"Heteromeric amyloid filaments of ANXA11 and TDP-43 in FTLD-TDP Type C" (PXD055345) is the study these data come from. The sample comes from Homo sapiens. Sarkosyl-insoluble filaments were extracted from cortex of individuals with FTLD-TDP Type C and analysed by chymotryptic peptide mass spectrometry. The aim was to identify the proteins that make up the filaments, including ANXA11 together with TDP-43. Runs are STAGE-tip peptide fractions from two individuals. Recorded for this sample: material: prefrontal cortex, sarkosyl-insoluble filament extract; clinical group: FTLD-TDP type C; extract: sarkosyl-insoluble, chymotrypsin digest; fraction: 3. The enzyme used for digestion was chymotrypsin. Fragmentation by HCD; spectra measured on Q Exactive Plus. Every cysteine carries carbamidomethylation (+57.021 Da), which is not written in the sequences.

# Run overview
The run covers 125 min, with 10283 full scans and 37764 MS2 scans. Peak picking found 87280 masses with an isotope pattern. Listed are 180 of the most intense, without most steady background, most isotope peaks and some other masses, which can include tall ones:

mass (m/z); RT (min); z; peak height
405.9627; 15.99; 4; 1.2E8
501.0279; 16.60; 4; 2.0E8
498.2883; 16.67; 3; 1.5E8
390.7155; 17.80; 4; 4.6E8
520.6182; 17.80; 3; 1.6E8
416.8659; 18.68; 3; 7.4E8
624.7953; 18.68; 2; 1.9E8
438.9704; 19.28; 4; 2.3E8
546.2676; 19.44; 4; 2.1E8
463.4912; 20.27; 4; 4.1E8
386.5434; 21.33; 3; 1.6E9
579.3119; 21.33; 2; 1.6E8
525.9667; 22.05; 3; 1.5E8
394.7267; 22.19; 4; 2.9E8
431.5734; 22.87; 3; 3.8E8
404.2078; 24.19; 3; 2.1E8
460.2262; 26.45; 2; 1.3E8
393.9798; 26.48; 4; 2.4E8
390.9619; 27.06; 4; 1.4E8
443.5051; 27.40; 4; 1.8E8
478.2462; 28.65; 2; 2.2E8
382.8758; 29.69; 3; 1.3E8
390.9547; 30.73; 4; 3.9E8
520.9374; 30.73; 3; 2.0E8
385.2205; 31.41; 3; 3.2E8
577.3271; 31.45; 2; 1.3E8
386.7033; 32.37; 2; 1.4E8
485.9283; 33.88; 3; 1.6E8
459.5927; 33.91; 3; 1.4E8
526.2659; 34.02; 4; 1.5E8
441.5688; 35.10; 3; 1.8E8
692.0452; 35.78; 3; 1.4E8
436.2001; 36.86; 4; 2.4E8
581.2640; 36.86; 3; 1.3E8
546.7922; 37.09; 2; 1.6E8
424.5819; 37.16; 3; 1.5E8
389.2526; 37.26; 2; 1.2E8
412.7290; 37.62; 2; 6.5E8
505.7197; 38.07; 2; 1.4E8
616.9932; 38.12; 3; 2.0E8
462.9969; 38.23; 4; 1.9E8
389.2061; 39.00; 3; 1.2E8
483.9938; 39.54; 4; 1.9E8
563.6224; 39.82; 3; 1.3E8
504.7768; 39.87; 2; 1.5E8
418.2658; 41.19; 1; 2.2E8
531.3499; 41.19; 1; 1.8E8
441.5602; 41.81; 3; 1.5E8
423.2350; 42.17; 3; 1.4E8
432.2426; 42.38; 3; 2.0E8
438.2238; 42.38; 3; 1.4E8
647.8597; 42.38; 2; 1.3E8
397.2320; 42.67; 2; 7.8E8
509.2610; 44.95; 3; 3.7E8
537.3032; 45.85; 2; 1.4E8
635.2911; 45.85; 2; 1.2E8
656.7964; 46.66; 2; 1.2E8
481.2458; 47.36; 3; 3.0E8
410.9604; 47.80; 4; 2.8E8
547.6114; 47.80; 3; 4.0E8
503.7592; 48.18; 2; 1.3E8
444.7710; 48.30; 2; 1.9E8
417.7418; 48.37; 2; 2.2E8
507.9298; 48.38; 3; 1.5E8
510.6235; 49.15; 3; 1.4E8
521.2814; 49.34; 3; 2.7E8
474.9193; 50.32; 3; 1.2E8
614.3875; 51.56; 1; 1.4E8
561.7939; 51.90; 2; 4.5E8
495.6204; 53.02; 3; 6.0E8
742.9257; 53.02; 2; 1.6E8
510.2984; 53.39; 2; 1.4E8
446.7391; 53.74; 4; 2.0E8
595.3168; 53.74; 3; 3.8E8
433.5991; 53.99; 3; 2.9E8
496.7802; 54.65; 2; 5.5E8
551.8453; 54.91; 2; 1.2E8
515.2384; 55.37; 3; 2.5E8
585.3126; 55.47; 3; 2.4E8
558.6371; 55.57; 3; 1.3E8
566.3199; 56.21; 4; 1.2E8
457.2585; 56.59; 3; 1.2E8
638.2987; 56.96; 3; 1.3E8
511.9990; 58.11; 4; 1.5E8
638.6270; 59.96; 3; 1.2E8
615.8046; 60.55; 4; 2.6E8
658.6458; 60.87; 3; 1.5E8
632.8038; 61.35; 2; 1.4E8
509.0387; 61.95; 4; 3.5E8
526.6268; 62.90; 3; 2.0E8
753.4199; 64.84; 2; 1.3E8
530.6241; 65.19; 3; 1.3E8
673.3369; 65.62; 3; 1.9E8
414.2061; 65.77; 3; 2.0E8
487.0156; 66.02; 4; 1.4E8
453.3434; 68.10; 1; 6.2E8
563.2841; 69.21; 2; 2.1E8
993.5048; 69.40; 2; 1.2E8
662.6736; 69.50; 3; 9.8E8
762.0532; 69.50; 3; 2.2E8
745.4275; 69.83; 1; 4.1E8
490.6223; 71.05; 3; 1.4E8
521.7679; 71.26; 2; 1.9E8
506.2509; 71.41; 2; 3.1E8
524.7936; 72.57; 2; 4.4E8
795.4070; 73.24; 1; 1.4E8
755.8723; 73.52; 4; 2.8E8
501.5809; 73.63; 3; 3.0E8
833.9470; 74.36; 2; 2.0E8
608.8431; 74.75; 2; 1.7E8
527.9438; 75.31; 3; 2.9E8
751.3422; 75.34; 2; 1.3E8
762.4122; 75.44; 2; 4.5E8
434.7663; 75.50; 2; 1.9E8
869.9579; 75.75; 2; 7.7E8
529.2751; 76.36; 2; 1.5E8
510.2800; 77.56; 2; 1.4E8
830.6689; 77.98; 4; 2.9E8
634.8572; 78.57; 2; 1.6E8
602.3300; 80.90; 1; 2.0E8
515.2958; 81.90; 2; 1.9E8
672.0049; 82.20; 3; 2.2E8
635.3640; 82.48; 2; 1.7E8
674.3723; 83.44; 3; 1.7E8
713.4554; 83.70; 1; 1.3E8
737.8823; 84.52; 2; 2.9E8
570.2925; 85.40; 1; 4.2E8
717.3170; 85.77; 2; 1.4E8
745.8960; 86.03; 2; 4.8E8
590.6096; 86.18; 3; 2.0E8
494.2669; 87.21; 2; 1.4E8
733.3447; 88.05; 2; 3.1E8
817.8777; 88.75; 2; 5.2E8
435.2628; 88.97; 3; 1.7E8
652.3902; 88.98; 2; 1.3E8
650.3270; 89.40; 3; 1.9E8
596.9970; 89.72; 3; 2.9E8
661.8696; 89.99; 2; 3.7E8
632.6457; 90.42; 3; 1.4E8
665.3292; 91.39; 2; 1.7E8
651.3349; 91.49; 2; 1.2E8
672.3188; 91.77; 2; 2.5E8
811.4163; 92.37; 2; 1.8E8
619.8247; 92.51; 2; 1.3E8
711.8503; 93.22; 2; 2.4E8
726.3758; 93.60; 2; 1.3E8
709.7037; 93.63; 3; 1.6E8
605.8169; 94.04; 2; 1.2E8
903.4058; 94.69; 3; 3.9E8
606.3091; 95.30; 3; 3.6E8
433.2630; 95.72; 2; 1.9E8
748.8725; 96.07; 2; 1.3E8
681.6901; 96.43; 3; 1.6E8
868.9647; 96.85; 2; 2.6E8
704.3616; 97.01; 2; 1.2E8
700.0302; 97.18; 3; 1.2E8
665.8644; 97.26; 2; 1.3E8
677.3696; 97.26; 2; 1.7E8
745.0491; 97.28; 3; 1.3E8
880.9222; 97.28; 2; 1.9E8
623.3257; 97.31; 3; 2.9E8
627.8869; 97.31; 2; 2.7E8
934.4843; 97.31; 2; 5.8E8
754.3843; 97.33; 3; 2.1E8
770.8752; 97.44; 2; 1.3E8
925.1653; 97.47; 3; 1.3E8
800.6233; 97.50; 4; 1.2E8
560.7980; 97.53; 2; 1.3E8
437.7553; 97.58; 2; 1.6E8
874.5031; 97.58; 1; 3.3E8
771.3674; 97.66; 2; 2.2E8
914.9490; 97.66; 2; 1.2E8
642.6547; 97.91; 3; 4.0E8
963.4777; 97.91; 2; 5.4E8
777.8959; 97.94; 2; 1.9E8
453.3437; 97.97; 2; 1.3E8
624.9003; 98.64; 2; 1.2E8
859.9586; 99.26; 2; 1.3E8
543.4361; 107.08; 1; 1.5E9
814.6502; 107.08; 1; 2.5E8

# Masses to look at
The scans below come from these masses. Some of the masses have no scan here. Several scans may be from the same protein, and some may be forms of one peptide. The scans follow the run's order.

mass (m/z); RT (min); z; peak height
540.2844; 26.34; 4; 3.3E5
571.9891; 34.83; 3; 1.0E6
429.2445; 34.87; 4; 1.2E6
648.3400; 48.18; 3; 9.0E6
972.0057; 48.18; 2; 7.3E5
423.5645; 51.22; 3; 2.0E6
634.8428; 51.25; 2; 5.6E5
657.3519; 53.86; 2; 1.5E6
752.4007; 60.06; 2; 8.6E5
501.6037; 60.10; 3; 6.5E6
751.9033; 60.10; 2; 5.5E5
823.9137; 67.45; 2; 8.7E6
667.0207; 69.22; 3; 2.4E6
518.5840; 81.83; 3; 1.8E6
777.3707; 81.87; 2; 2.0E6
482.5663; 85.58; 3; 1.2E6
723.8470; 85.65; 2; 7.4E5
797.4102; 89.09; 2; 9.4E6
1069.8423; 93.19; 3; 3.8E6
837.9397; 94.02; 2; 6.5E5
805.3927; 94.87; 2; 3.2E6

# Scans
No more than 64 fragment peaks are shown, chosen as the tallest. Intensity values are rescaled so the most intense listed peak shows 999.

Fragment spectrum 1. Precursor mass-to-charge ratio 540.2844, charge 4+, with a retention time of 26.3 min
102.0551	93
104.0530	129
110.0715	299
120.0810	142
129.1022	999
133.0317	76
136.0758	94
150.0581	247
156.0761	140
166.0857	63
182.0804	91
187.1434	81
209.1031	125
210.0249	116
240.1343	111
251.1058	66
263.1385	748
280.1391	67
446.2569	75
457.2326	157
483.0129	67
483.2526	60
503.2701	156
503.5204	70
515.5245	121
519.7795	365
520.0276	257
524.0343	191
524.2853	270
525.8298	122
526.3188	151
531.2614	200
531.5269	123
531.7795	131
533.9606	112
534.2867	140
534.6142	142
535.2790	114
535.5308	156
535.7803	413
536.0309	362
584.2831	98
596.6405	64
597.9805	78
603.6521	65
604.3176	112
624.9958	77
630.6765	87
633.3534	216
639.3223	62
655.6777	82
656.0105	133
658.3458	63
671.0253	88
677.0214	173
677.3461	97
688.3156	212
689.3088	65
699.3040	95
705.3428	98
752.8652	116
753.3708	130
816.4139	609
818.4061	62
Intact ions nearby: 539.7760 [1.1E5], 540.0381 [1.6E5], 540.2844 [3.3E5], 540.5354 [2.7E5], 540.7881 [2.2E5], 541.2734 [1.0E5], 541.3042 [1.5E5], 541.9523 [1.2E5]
Assignments: nothing assigned
Sequence: unknown

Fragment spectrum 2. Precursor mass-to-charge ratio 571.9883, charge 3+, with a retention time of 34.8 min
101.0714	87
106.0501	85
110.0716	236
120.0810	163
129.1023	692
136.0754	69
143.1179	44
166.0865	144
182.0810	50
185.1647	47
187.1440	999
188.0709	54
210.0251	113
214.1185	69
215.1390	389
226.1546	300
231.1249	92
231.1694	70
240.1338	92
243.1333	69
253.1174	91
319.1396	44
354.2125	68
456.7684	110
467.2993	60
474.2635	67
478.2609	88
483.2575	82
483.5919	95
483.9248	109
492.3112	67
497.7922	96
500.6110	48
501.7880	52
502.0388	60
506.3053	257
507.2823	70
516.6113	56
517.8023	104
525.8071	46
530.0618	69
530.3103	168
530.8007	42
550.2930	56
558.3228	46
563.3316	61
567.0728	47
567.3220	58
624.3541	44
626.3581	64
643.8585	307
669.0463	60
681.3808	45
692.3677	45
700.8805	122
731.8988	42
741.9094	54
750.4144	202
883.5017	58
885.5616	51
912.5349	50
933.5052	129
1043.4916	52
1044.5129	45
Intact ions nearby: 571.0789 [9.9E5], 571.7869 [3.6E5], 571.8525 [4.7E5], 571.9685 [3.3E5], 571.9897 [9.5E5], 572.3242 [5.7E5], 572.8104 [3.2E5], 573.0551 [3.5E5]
Assignments: 166.0865 y1 +F; 253.1174 y2 +S; 478.2609 y4 +PK; 933.5052 y8; 643.8585 y11 2+ +PKQ; 700.8805 y12 2+ +N; 750.4144 y13 2+ +V; 500.6110 y13 3+; 215.1390 b2 +TI; 231.1249 y4-NH3 2+; 692.3677 y12-NH3 2+; 187.1440 a2; 354.2125 PKQ internal; 483.2575 QPKE internal; 101.0714 Q immonium; 120.0810 F immonium
Sequence: TIVNPKQPKETPKSF - 99%

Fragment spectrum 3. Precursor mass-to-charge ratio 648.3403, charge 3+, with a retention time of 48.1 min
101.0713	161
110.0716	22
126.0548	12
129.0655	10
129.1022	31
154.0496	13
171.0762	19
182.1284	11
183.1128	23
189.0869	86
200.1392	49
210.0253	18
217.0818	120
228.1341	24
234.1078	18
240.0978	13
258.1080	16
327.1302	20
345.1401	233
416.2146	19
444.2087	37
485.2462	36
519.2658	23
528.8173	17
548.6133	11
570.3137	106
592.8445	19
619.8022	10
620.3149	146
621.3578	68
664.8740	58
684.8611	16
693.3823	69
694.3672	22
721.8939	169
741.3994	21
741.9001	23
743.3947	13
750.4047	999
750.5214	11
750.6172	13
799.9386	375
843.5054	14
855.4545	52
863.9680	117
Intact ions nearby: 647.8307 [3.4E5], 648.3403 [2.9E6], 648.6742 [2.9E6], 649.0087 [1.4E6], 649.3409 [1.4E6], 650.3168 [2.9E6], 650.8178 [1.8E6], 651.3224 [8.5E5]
Assignments: 843.5054 y9; 528.8173 y11 2+ +GR; 592.8445 y13 2+ +GA; 621.3578 y14 2+ +G; 664.8740 y15 2+ +S; 693.3823 y16 2+ +G; 721.8939 y17 2+ +G; 750.4047 y18 2+ +G; 799.9386 y19 2+ +V; 863.9680 y20 2+ +Q; 217.0818 b2 +SE; 345.1401 b3 +Q; 444.2087 b4 +V; 741.3994 y18-H2O 2+; 855.4545 y20-NH3 2+; 327.1302 b3-H2O; 189.0869 a2; 416.2146 a4; 129.0655 GA internal; 200.1392 QV-CO internal; 228.1341 QV internal; 240.0978 EQ-H2O internal; 258.1080 EQ internal; 101.0713 Q immonium; 741.9001 y18-H2O 2+ M+1
Sequence: SEQVGGGSGGAGRGGAASRVLL - 90%

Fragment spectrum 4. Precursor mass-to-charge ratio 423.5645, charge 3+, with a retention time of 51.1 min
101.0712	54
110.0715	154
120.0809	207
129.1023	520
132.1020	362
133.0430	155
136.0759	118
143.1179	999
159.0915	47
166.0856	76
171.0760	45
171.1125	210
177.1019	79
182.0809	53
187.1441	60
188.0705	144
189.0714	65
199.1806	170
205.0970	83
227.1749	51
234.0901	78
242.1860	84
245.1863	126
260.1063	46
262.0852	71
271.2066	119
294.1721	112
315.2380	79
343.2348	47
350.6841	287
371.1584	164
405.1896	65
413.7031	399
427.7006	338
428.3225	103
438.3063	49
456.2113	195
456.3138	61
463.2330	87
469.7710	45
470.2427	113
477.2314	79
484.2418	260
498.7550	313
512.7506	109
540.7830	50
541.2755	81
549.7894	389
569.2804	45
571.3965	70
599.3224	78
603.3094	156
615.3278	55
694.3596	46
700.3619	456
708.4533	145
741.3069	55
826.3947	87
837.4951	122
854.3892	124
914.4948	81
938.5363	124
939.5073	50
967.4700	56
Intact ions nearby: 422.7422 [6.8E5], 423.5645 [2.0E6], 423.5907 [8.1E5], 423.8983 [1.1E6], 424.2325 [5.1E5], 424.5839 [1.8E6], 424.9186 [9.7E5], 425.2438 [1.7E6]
Assignments: 132.1020 y1 +L; 245.1863 y2 +L; 571.3965 y5 +RGI; 708.4533 y6 +H; 837.4951 y7 +E; 938.5363 y8 +T; 469.7710 y8 2+; 549.7894 y9 2+ +C; 599.3224 y10 2+ +V; 171.1125 b2 +AV; 854.3892 b7; 427.7006 b7 2+; 456.2113 b8 2+ +G; 512.7506 b9 2+ +I; 227.1749 y2-H2O; 540.7830 y9-H2O 2+; 541.2755 y9-NH3 2+; 143.1179 a2; 826.3947 a7; 110.0715 H immonium; 133.0430 C(cam) immonium
Sequence: AVCTEHRGILL - 99%

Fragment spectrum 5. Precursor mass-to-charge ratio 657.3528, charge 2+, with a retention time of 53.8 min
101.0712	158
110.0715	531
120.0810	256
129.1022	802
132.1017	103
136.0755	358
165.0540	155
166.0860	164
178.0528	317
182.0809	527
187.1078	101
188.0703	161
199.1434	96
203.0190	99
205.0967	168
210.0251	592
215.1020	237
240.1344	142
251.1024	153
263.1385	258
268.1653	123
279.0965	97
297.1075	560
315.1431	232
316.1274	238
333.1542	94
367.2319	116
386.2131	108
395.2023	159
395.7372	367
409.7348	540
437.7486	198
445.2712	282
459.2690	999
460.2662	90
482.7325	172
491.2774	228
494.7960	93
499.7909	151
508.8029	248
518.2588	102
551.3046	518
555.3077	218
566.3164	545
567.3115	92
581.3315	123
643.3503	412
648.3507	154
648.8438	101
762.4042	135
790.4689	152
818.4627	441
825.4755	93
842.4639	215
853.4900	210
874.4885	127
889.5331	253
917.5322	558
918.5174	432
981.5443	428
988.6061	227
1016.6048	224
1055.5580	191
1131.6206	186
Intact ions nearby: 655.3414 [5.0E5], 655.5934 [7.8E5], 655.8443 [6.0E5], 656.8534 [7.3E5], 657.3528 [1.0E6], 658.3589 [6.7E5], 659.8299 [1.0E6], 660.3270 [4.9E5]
Assignments: 205.0967 y1 +W; 333.1542 y2 +Q; 643.3503 b6; 853.4900 b8 +PL; 981.5443 b9 +Q; 491.2774 b9 2+; 555.3077 b10 2+ +Q; 315.1431 y2-H2O; 316.1274 y2-NH3; 268.1653 b3-NH3; 648.3507 precursor-H2O 2+; 648.8438 precursor-NH3 2+; 101.0712 Q immonium
Sequence: KGVRSDPLQQW - 90%

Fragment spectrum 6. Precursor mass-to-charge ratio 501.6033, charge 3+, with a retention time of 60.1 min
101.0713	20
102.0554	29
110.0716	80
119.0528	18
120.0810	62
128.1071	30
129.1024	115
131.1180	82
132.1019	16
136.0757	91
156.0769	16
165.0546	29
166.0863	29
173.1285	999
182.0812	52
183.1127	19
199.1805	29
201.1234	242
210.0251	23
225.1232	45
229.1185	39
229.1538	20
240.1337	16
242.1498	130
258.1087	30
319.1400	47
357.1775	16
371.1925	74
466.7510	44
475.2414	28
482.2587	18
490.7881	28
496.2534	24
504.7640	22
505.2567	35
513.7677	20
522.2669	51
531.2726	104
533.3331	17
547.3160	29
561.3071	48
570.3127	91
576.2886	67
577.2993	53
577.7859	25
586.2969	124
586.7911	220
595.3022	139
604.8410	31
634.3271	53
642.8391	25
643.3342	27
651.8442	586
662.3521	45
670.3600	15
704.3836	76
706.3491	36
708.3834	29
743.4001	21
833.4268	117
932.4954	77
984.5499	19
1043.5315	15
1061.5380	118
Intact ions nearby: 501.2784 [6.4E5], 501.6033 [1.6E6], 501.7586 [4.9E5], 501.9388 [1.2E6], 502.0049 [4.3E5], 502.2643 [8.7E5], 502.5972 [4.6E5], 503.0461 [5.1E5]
Assignments: 182.0812 y1 +Y; 319.1400 y2 +H; 475.2414 y3 +R; 576.2886 y4 +T; 704.3836 y5 +K; 833.4268 y6 +E; 932.4954 y7 +V; 466.7510 y7 2+; 1061.5380 y8 +E; 531.2726 y8 2+; 595.3022 y9 2+ +Q; 651.8442 y10 2+ +L; 708.3834 y11 2+ +L; 201.1234 b2 +SL; 1043.5315 y8-H2O; 522.2669 y8-H2O 2+; 586.2969 y9-H2O 2+; 586.7911 y9-NH3 2+; 642.8391 y10-H2O 2+; 643.3342 y10-NH3 2+; 183.1127 b2-H2O; 173.1285 a2; 229.1185 EV internal; 242.1498 LQ internal; 258.1087 QE internal; 357.1775 QEV internal; 371.1925 LQE internal; 101.0713 Q immonium; 102.0554 E immonium; 110.0716 H immonium; 136.0757 Y immonium
Sequence: SLLQEVEKTRHY - 99%

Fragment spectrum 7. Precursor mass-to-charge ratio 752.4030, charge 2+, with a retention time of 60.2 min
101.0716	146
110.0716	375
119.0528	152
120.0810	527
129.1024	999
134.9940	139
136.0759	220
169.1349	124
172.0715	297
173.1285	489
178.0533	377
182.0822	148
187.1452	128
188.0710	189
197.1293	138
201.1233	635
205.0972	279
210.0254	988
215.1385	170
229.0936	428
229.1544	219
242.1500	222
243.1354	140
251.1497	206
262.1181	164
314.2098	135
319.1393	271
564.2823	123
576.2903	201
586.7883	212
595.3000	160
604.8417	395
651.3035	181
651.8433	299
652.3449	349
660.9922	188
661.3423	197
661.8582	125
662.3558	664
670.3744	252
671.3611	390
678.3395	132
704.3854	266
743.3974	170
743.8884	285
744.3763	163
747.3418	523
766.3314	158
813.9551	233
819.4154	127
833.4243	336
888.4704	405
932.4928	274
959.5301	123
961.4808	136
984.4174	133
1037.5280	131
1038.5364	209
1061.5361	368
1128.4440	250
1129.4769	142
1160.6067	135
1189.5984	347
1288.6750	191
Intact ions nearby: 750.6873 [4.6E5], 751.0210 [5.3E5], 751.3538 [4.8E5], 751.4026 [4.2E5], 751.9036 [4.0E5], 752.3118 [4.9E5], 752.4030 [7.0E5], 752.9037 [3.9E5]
Assignments: 182.0822 y1 +Y; 319.1393 y2 +H; 576.2903 y4 +TR; 704.3854 y5 +K; 833.4243 y6 +E; 932.4928 y7 +V; 1061.5361 y8 +E; 1189.5984 y9 +Q; 595.3000 y9 2+; 651.8433 y10 2+ +L; 201.1233 b2 +SL; 314.2098 b3 +L; 670.3744 b6 +QEV; 586.7883 y9-NH3 2+; 173.1285 a2; 743.3974 precursor-NH3 2+; 101.0716 Q immonium; 110.0716 H immonium; 136.0759 Y immonium; 652.3449 y10 2+ M+1
Sequence: SLLQEVEKTRHY picked at isotope +1 - 99%

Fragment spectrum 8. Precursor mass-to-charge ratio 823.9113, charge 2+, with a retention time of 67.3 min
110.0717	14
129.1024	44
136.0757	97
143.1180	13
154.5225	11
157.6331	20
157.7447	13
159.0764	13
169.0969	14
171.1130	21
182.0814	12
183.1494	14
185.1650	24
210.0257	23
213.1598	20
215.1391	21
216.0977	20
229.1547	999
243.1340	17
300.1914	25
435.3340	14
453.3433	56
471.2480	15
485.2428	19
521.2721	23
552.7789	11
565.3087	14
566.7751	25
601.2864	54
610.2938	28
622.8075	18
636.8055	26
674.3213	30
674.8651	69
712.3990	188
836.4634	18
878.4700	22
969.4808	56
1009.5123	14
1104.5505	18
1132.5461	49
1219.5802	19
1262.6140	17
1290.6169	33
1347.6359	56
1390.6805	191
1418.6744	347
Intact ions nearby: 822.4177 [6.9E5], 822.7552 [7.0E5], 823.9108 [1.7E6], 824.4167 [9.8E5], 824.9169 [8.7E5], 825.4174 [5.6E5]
Assignments: 229.1547 y2 +PL; 300.1914 y3 +A; 213.1598 b2 +VI; 712.3990 b6; 969.4808 b8 +PC; 485.2428 b8 2+; 1132.5461 b9 +Y; 566.7751 b9 2+; 1219.5802 b10 +S; 610.2938 b10 2+; 1290.6169 b11 +A; 1347.6359 b12 +G; 674.3213 b12 2+; 1418.6744 b13 +A; 601.2864 b10-H2O 2+; 636.8055 b11-H2O 2+; 185.1650 a2; 1104.5505 a9; 1262.6140 a11; 1390.6805 a13; 159.0764 SA internal; 169.0969 AP internal; 216.0977 SAG internal; 136.0757 Y immonium
Sequence: VIVREDPCYSAGAPL - 90%

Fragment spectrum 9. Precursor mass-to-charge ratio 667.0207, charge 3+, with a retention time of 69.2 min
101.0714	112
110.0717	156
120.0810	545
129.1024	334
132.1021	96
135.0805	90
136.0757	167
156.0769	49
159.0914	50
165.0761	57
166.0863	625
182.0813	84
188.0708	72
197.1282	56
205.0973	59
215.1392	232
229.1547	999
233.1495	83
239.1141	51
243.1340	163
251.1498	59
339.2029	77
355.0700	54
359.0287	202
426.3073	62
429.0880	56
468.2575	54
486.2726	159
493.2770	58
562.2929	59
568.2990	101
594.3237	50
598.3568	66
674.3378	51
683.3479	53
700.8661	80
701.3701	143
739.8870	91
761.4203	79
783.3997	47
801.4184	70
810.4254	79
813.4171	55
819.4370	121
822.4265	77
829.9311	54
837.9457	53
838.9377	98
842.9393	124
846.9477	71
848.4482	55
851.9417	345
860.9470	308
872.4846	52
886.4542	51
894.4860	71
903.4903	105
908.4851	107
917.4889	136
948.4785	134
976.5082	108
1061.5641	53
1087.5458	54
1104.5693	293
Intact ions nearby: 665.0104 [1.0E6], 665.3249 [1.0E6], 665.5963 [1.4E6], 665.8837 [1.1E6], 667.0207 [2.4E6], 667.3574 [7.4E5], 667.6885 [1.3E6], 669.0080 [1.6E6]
Assignments: 166.0863 y1 +F; 819.4370 y7; 948.4785 y8 +E; 1061.5641 y9 +I; 822.4265 y14 2+; 243.1340 b2 +EL; 493.2770 b4 +IH; 594.3237 b5 +T; 810.4254 b14 2+; 860.9470 b15 2+ +T; 917.4889 b16 2+ +I; 801.4184 y7-H2O; 813.4171 y14-H2O 2+; 851.9417 b15-H2O 2+; 908.4851 b16-H2O 2+; 215.1392 a2; 110.0717 H immonium; 120.0810 F immonium
Sequence: ELIHTKSEIEGRPETIF - 99%
Probably mixed in: KAILGDYSQQPL, charge 2, m/z 666.86; its peaks: 132.1021 y1; 229.1547 y2; 426.3073 b4; 598.3568 b6; 761.4203 b7; 848.4482 b8; 976.5082 b9; 1104.5693 b10

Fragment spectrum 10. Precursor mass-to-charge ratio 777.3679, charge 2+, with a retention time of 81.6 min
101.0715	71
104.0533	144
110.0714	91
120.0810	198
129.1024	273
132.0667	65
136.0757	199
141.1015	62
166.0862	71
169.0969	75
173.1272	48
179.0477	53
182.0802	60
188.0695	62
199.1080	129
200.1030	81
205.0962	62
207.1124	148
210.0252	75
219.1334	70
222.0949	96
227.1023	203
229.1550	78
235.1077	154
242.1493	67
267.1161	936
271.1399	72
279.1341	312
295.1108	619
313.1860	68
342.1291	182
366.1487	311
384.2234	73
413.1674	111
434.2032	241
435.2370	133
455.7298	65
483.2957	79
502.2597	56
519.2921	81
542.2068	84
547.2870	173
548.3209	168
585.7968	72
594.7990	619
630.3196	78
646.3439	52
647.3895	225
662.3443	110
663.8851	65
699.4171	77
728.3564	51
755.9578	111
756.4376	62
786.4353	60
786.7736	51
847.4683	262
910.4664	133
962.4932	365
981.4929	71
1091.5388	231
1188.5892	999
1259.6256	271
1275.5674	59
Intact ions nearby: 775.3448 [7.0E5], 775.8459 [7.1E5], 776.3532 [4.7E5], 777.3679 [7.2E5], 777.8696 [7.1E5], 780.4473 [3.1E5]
Assignments: 182.0802 y1 +Y; 279.1341 y2 +P; 435.2370 y3 +R; 548.3209 y4 +L; 647.3895 y5 +V; 847.4683 y7 +AE; 962.4932 y8 +D; 1091.5388 y9 +E; 1188.5892 y10 +P; 594.7990 y10 2+; 1259.6256 y11 +A; 630.3196 y11 2+; 295.1108 b2 +MY; 366.1487 b3 +A; 585.7968 y10-H2O 2+; 267.1161 a2; 141.1015 AP-CO internal; 169.0969 AP internal; 199.1080 PE-CO internal; 207.1124 YA-CO internal; 227.1023 PE internal; 235.1077 YA internal; 342.1291 PED internal; 413.1674 APED internal; 542.2068 PEDAE internal; 104.0533 M immonium; 136.0757 Y immonium
Sequence: MYAPEDAEVLRPY - 99%

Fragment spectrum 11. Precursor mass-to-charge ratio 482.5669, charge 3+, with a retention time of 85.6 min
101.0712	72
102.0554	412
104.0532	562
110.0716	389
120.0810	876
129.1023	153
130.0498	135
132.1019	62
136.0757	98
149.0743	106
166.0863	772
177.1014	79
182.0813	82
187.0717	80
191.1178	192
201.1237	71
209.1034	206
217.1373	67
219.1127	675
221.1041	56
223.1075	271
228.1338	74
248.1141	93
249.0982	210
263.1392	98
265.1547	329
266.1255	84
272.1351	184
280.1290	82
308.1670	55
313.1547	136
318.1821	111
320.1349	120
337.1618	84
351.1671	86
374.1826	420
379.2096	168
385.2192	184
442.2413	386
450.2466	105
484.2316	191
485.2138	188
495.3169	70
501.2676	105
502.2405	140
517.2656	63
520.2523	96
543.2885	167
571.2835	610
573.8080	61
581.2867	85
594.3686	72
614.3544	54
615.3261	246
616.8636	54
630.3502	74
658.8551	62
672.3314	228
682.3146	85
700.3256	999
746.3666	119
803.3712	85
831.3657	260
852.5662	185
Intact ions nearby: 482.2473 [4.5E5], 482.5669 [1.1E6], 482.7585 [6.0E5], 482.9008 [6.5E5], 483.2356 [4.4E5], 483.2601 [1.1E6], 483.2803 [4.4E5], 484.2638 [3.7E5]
Assignments: 166.0863 y1 +F; 374.1826 y3 +HA; 502.2405 y4 +Q; 615.3261 y5 +L; 308.1670 y5 2+; 746.3666 y6 +M; 272.1351 b2 +RD; 385.2192 b3 +I; 442.2413 b4 +G; 571.2835 b5 +E; 700.3256 b6 +E; 831.3657 b7 +M; 219.1127 y2-H2O; 484.2316 y4-H2O; 485.2138 y4-NH3; 682.3146 b6-H2O; 543.2885 a5; 672.3314 a6; 803.3712 a7; 187.0717 GE internal; 209.1034 HA internal; 266.1255 QH internal; 337.1618 QHA internal; 379.2096 LQH internal; 450.2466 LQHA internal; 101.0712 Q immonium; 102.0554 E immonium; 104.0532 M immonium; 110.0716 H immonium; 120.0810 F immonium
Sequence: RDIGEEMLQHAF - 99%

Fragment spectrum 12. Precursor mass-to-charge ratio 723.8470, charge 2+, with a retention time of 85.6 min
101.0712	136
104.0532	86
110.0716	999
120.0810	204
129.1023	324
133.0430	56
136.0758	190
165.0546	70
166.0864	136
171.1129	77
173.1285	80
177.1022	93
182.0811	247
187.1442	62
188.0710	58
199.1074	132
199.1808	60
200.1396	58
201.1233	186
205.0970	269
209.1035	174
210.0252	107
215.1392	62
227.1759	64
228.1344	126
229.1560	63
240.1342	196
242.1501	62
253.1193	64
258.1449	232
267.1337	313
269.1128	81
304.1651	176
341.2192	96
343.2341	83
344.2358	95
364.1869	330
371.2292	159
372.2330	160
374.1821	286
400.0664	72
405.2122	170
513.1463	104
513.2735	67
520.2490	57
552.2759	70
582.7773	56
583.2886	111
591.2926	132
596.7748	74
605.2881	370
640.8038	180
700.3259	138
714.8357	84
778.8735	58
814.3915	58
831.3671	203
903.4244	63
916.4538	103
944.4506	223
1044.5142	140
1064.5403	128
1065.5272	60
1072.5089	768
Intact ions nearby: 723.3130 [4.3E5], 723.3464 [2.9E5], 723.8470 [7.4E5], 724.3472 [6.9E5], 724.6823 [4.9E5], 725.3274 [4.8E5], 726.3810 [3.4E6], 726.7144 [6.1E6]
Assignments: 166.0864 y1 +F; 374.1821 y3 +HA; 700.3259 b6; 831.3671 b7 +M; 944.4506 b8 +L; 1072.5089 b9 +Q; 605.2881 b10 2+ +H; 640.8038 b11 2+ +A; 596.7748 b10-NH3 2+; 916.4538 a8; 1044.5142 a9; 714.8357 precursor-NH3 2+; 101.0712 Q immonium; 104.0532 M immonium; 110.0716 H immonium; 120.0810 F immonium
Sequence: RDIGEEMLQHAF picked at isotope +1 - 99%

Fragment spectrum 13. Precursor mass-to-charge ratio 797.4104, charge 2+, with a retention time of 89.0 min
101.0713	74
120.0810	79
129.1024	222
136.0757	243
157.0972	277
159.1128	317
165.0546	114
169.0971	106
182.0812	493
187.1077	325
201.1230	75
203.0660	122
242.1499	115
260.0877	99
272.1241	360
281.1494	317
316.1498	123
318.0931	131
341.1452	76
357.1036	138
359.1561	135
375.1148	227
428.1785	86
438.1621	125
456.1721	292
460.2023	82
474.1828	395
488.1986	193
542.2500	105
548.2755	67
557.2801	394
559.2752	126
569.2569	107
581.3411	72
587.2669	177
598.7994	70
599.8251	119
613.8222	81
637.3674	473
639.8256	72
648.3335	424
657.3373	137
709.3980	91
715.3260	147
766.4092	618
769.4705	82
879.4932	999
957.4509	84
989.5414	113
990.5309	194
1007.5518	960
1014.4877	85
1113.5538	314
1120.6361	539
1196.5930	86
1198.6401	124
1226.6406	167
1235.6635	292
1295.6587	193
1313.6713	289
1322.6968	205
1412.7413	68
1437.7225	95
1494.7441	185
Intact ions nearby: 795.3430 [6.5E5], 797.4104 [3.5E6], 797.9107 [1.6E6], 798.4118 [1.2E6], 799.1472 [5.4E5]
Assignments: 182.0812 y1 +Y; 281.1494 y2 +V; 637.3674 y5 +RIS; 766.4092 y6 +E; 879.4932 y7 +L; 1007.5518 y8 +Q; 1120.6361 y9 +L; 1235.6635 y10 +D; 1322.6968 y11 +S; 1437.7225 y12 +D; 1494.7441 y13 +G; 157.0972 b2 +VG; 272.1241 b3 +D; 359.1561 b4 +S; 474.1828 b5 +D; 587.2669 b6 +L; 715.3260 b7 +Q; 957.4509 b9 +LE; 1113.5538 b10 +R; 557.2801 b10 2+; 1226.6406 b11 +I; 613.8222 b11 2+; 1313.6713 b12 +S; 657.3373 b12 2+; 1412.7413 b13 +V; 989.5414 y8-H2O; 990.5309 y8-NH3; 341.1452 b4-H2O; 456.1721 b5-H2O; 569.2569 b6-H2O; 548.2755 b10-H2O 2+; 1295.6587 b12-H2O; 648.3335 b12-H2O 2+; 129.1024 a2; 559.2752 a6; 1198.6401 a11; 159.1128 SV-CO internal; 169.0971 SV-H2O internal; 187.1077 SV internal; 201.1230 IS internal; 203.0660 DS internal; 242.1499 LQ internal; 260.0877 GDS internal; 316.1498 SDL internal; 318.0931 DSD internal; 375.1148 GDSD internal; 101.0713 Q immonium; 136.0757 Y immonium
Sequence: VGDSDLQLERISVY - 99%

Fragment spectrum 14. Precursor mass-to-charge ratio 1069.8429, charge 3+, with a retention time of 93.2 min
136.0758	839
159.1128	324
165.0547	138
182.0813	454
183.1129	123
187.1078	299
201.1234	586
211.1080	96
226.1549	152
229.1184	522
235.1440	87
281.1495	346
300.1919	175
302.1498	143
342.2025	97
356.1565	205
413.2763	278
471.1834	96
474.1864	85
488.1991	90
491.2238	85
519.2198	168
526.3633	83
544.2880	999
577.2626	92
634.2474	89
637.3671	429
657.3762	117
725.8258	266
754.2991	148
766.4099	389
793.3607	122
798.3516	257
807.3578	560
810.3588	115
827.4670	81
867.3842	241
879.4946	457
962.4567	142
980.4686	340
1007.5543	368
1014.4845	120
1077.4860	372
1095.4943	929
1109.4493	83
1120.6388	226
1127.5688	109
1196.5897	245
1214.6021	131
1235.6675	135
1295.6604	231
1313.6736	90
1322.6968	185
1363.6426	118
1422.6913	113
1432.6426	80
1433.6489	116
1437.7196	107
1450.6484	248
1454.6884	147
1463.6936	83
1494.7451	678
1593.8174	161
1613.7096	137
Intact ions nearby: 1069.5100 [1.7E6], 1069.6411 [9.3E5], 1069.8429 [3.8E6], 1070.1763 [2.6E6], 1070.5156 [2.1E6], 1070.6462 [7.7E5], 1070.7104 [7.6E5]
Assignments: 182.0813 y1 +Y; 281.1495 y2 +V; 637.3671 y5 +RIS; 766.4099 y6 +E; 879.4946 y7 +L; 1007.5543 y8 +Q; 1120.6388 y9 +L; 1235.6675 y10 +D; 1322.6968 y11 +S; 1437.7196 y12 +D; 1494.7451 y13 +G; 1593.8174 y14 +V; 229.1184 b2 +EV; 342.2025 b3 +I; 810.3588 b7; 867.3842 b8 +G; 980.4686 b9 +I; 1095.4943 b10 +D; 1450.6484 b14; 725.8258 b14 2+; 1613.7096 b15 +Y; 807.3578 b15 2+; 1363.6426 b25 2+; 1463.6936 b27 2+ +IS; 211.1080 b2-H2O; 962.4567 b9-H2O; 1077.4860 b10-H2O; 1432.6426 b14-H2O; 798.3516 b15-H2O 2+; 1454.6884 b27-H2O 2+; 201.1234 a2; 159.1128 SV-CO internal; 187.1078 SV internal; 300.1919 VIS internal; 356.1565 PSGN internal; 519.2198 PSGNY internal; 136.0758 Y immonium; 1433.6489 b14-H2O M+1
Sequence: EVISDEHGIDPSGNYVGDSDLQLERISVY picked at isotope +1 - 99%

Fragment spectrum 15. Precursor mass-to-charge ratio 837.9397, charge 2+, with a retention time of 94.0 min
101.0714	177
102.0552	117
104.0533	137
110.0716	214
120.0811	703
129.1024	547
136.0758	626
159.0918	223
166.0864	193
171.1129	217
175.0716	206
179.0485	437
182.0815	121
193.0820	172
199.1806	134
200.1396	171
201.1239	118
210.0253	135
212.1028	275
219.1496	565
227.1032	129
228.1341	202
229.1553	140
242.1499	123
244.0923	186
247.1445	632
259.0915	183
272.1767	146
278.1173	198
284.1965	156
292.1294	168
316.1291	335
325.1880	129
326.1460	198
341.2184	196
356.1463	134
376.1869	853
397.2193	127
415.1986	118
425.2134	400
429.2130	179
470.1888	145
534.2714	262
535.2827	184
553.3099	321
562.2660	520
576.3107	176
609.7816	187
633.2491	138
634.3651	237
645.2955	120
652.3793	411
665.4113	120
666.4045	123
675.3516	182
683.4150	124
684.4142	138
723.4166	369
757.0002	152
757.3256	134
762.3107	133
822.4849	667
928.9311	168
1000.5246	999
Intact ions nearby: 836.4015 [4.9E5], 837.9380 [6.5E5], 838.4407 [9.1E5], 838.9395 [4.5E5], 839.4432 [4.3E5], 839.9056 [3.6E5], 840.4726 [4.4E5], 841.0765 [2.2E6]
Assignments: 179.0485 y1 +C; 278.1173 y2 +V; 1000.5246 y9; 247.1445 b2 +FV; 376.1869 b3 +E; 562.2660 b4 +W; 675.3516 b5 +I; 219.1496 a2; 534.2714 a4; 325.1880 IPN internal; 326.1460 PNN internal; 415.1986 VEW internal; 425.2134 PNNV internal; 429.2130 EWI internal; 553.3099 PNNVK internal; 652.3793 PNNVKV internal; 102.0552 E immonium; 120.0811 F immonium; 159.0918 W immonium
Sequence: FVEWIPNNVKVAVC - 99%

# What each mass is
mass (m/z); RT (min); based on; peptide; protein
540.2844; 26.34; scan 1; unassigned; -
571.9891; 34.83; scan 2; TIVNPKQPKETPKSF; KIF1A
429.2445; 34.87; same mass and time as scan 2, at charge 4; TIVNPKQPKETPKSF; KIF1A
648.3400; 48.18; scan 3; SEQVGGGSGGAGRGGAASRVLL; SYN1
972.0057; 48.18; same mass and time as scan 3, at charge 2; SEQVGGGSGGAGRGGAASRVLL; SYN1
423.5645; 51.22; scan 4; AVCTEHRGILL; KIF1A
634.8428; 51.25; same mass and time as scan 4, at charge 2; AVCTEHRGILL; KIF1A
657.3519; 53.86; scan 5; KGVRSDPLQQW; SBF1
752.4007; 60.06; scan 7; SLLQEVEKTRHY picked at isotope +1; KIF1A
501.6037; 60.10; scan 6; SLLQEVEKTRHY; KIF1A
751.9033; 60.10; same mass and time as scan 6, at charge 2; SLLQEVEKTRHY; KIF1A
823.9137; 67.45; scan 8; VIVREDPCYSAGAPL; PLEKHB1
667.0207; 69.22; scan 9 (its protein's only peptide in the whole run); ELIHTKSEIEGRPETIF; TIAM2 (rests on one peptide)
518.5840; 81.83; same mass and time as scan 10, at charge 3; MYAPEDAEVLRPY; SBF1
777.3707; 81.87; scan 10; MYAPEDAEVLRPY; SBF1
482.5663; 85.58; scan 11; RDIGEEMLQHAF; KIF1A
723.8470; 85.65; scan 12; RDIGEEMLQHAF picked at isotope +1; KIF1A
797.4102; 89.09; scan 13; VGDSDLQLERISVY; TUBB3
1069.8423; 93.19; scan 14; EVISDEHGIDPSGNYVGDSDLQLERISVY picked at isotope +1; TUBB3
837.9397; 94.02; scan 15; FVEWIPNNVKVAVC; TUBB3 (or a close relative)
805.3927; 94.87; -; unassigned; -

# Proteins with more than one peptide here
- Scans 2, 4, 6, 7, 11 and 12: 4 peptides of Kinesin-like protein KIF1A (KIF1A, Q12756). These scans cover residues 36-50, 75-86, 1383-1394 and 1643-1653 of its 1690 residues.
- Scans 5 and 10: 2 peptides of Myotubularin-related protein 5 (SBF1, O95248). These scans cover residues 1337-1347 and 1572-1584 of its 1868 residues.
- Scans 13, 14 and 15: 3 peptides of Tubulin beta-3 chain (TUBB3, Q13509). These scans cover residues 22-50 and 341-354 of its 450 residues. 1 of the peptides could also come from a close relative.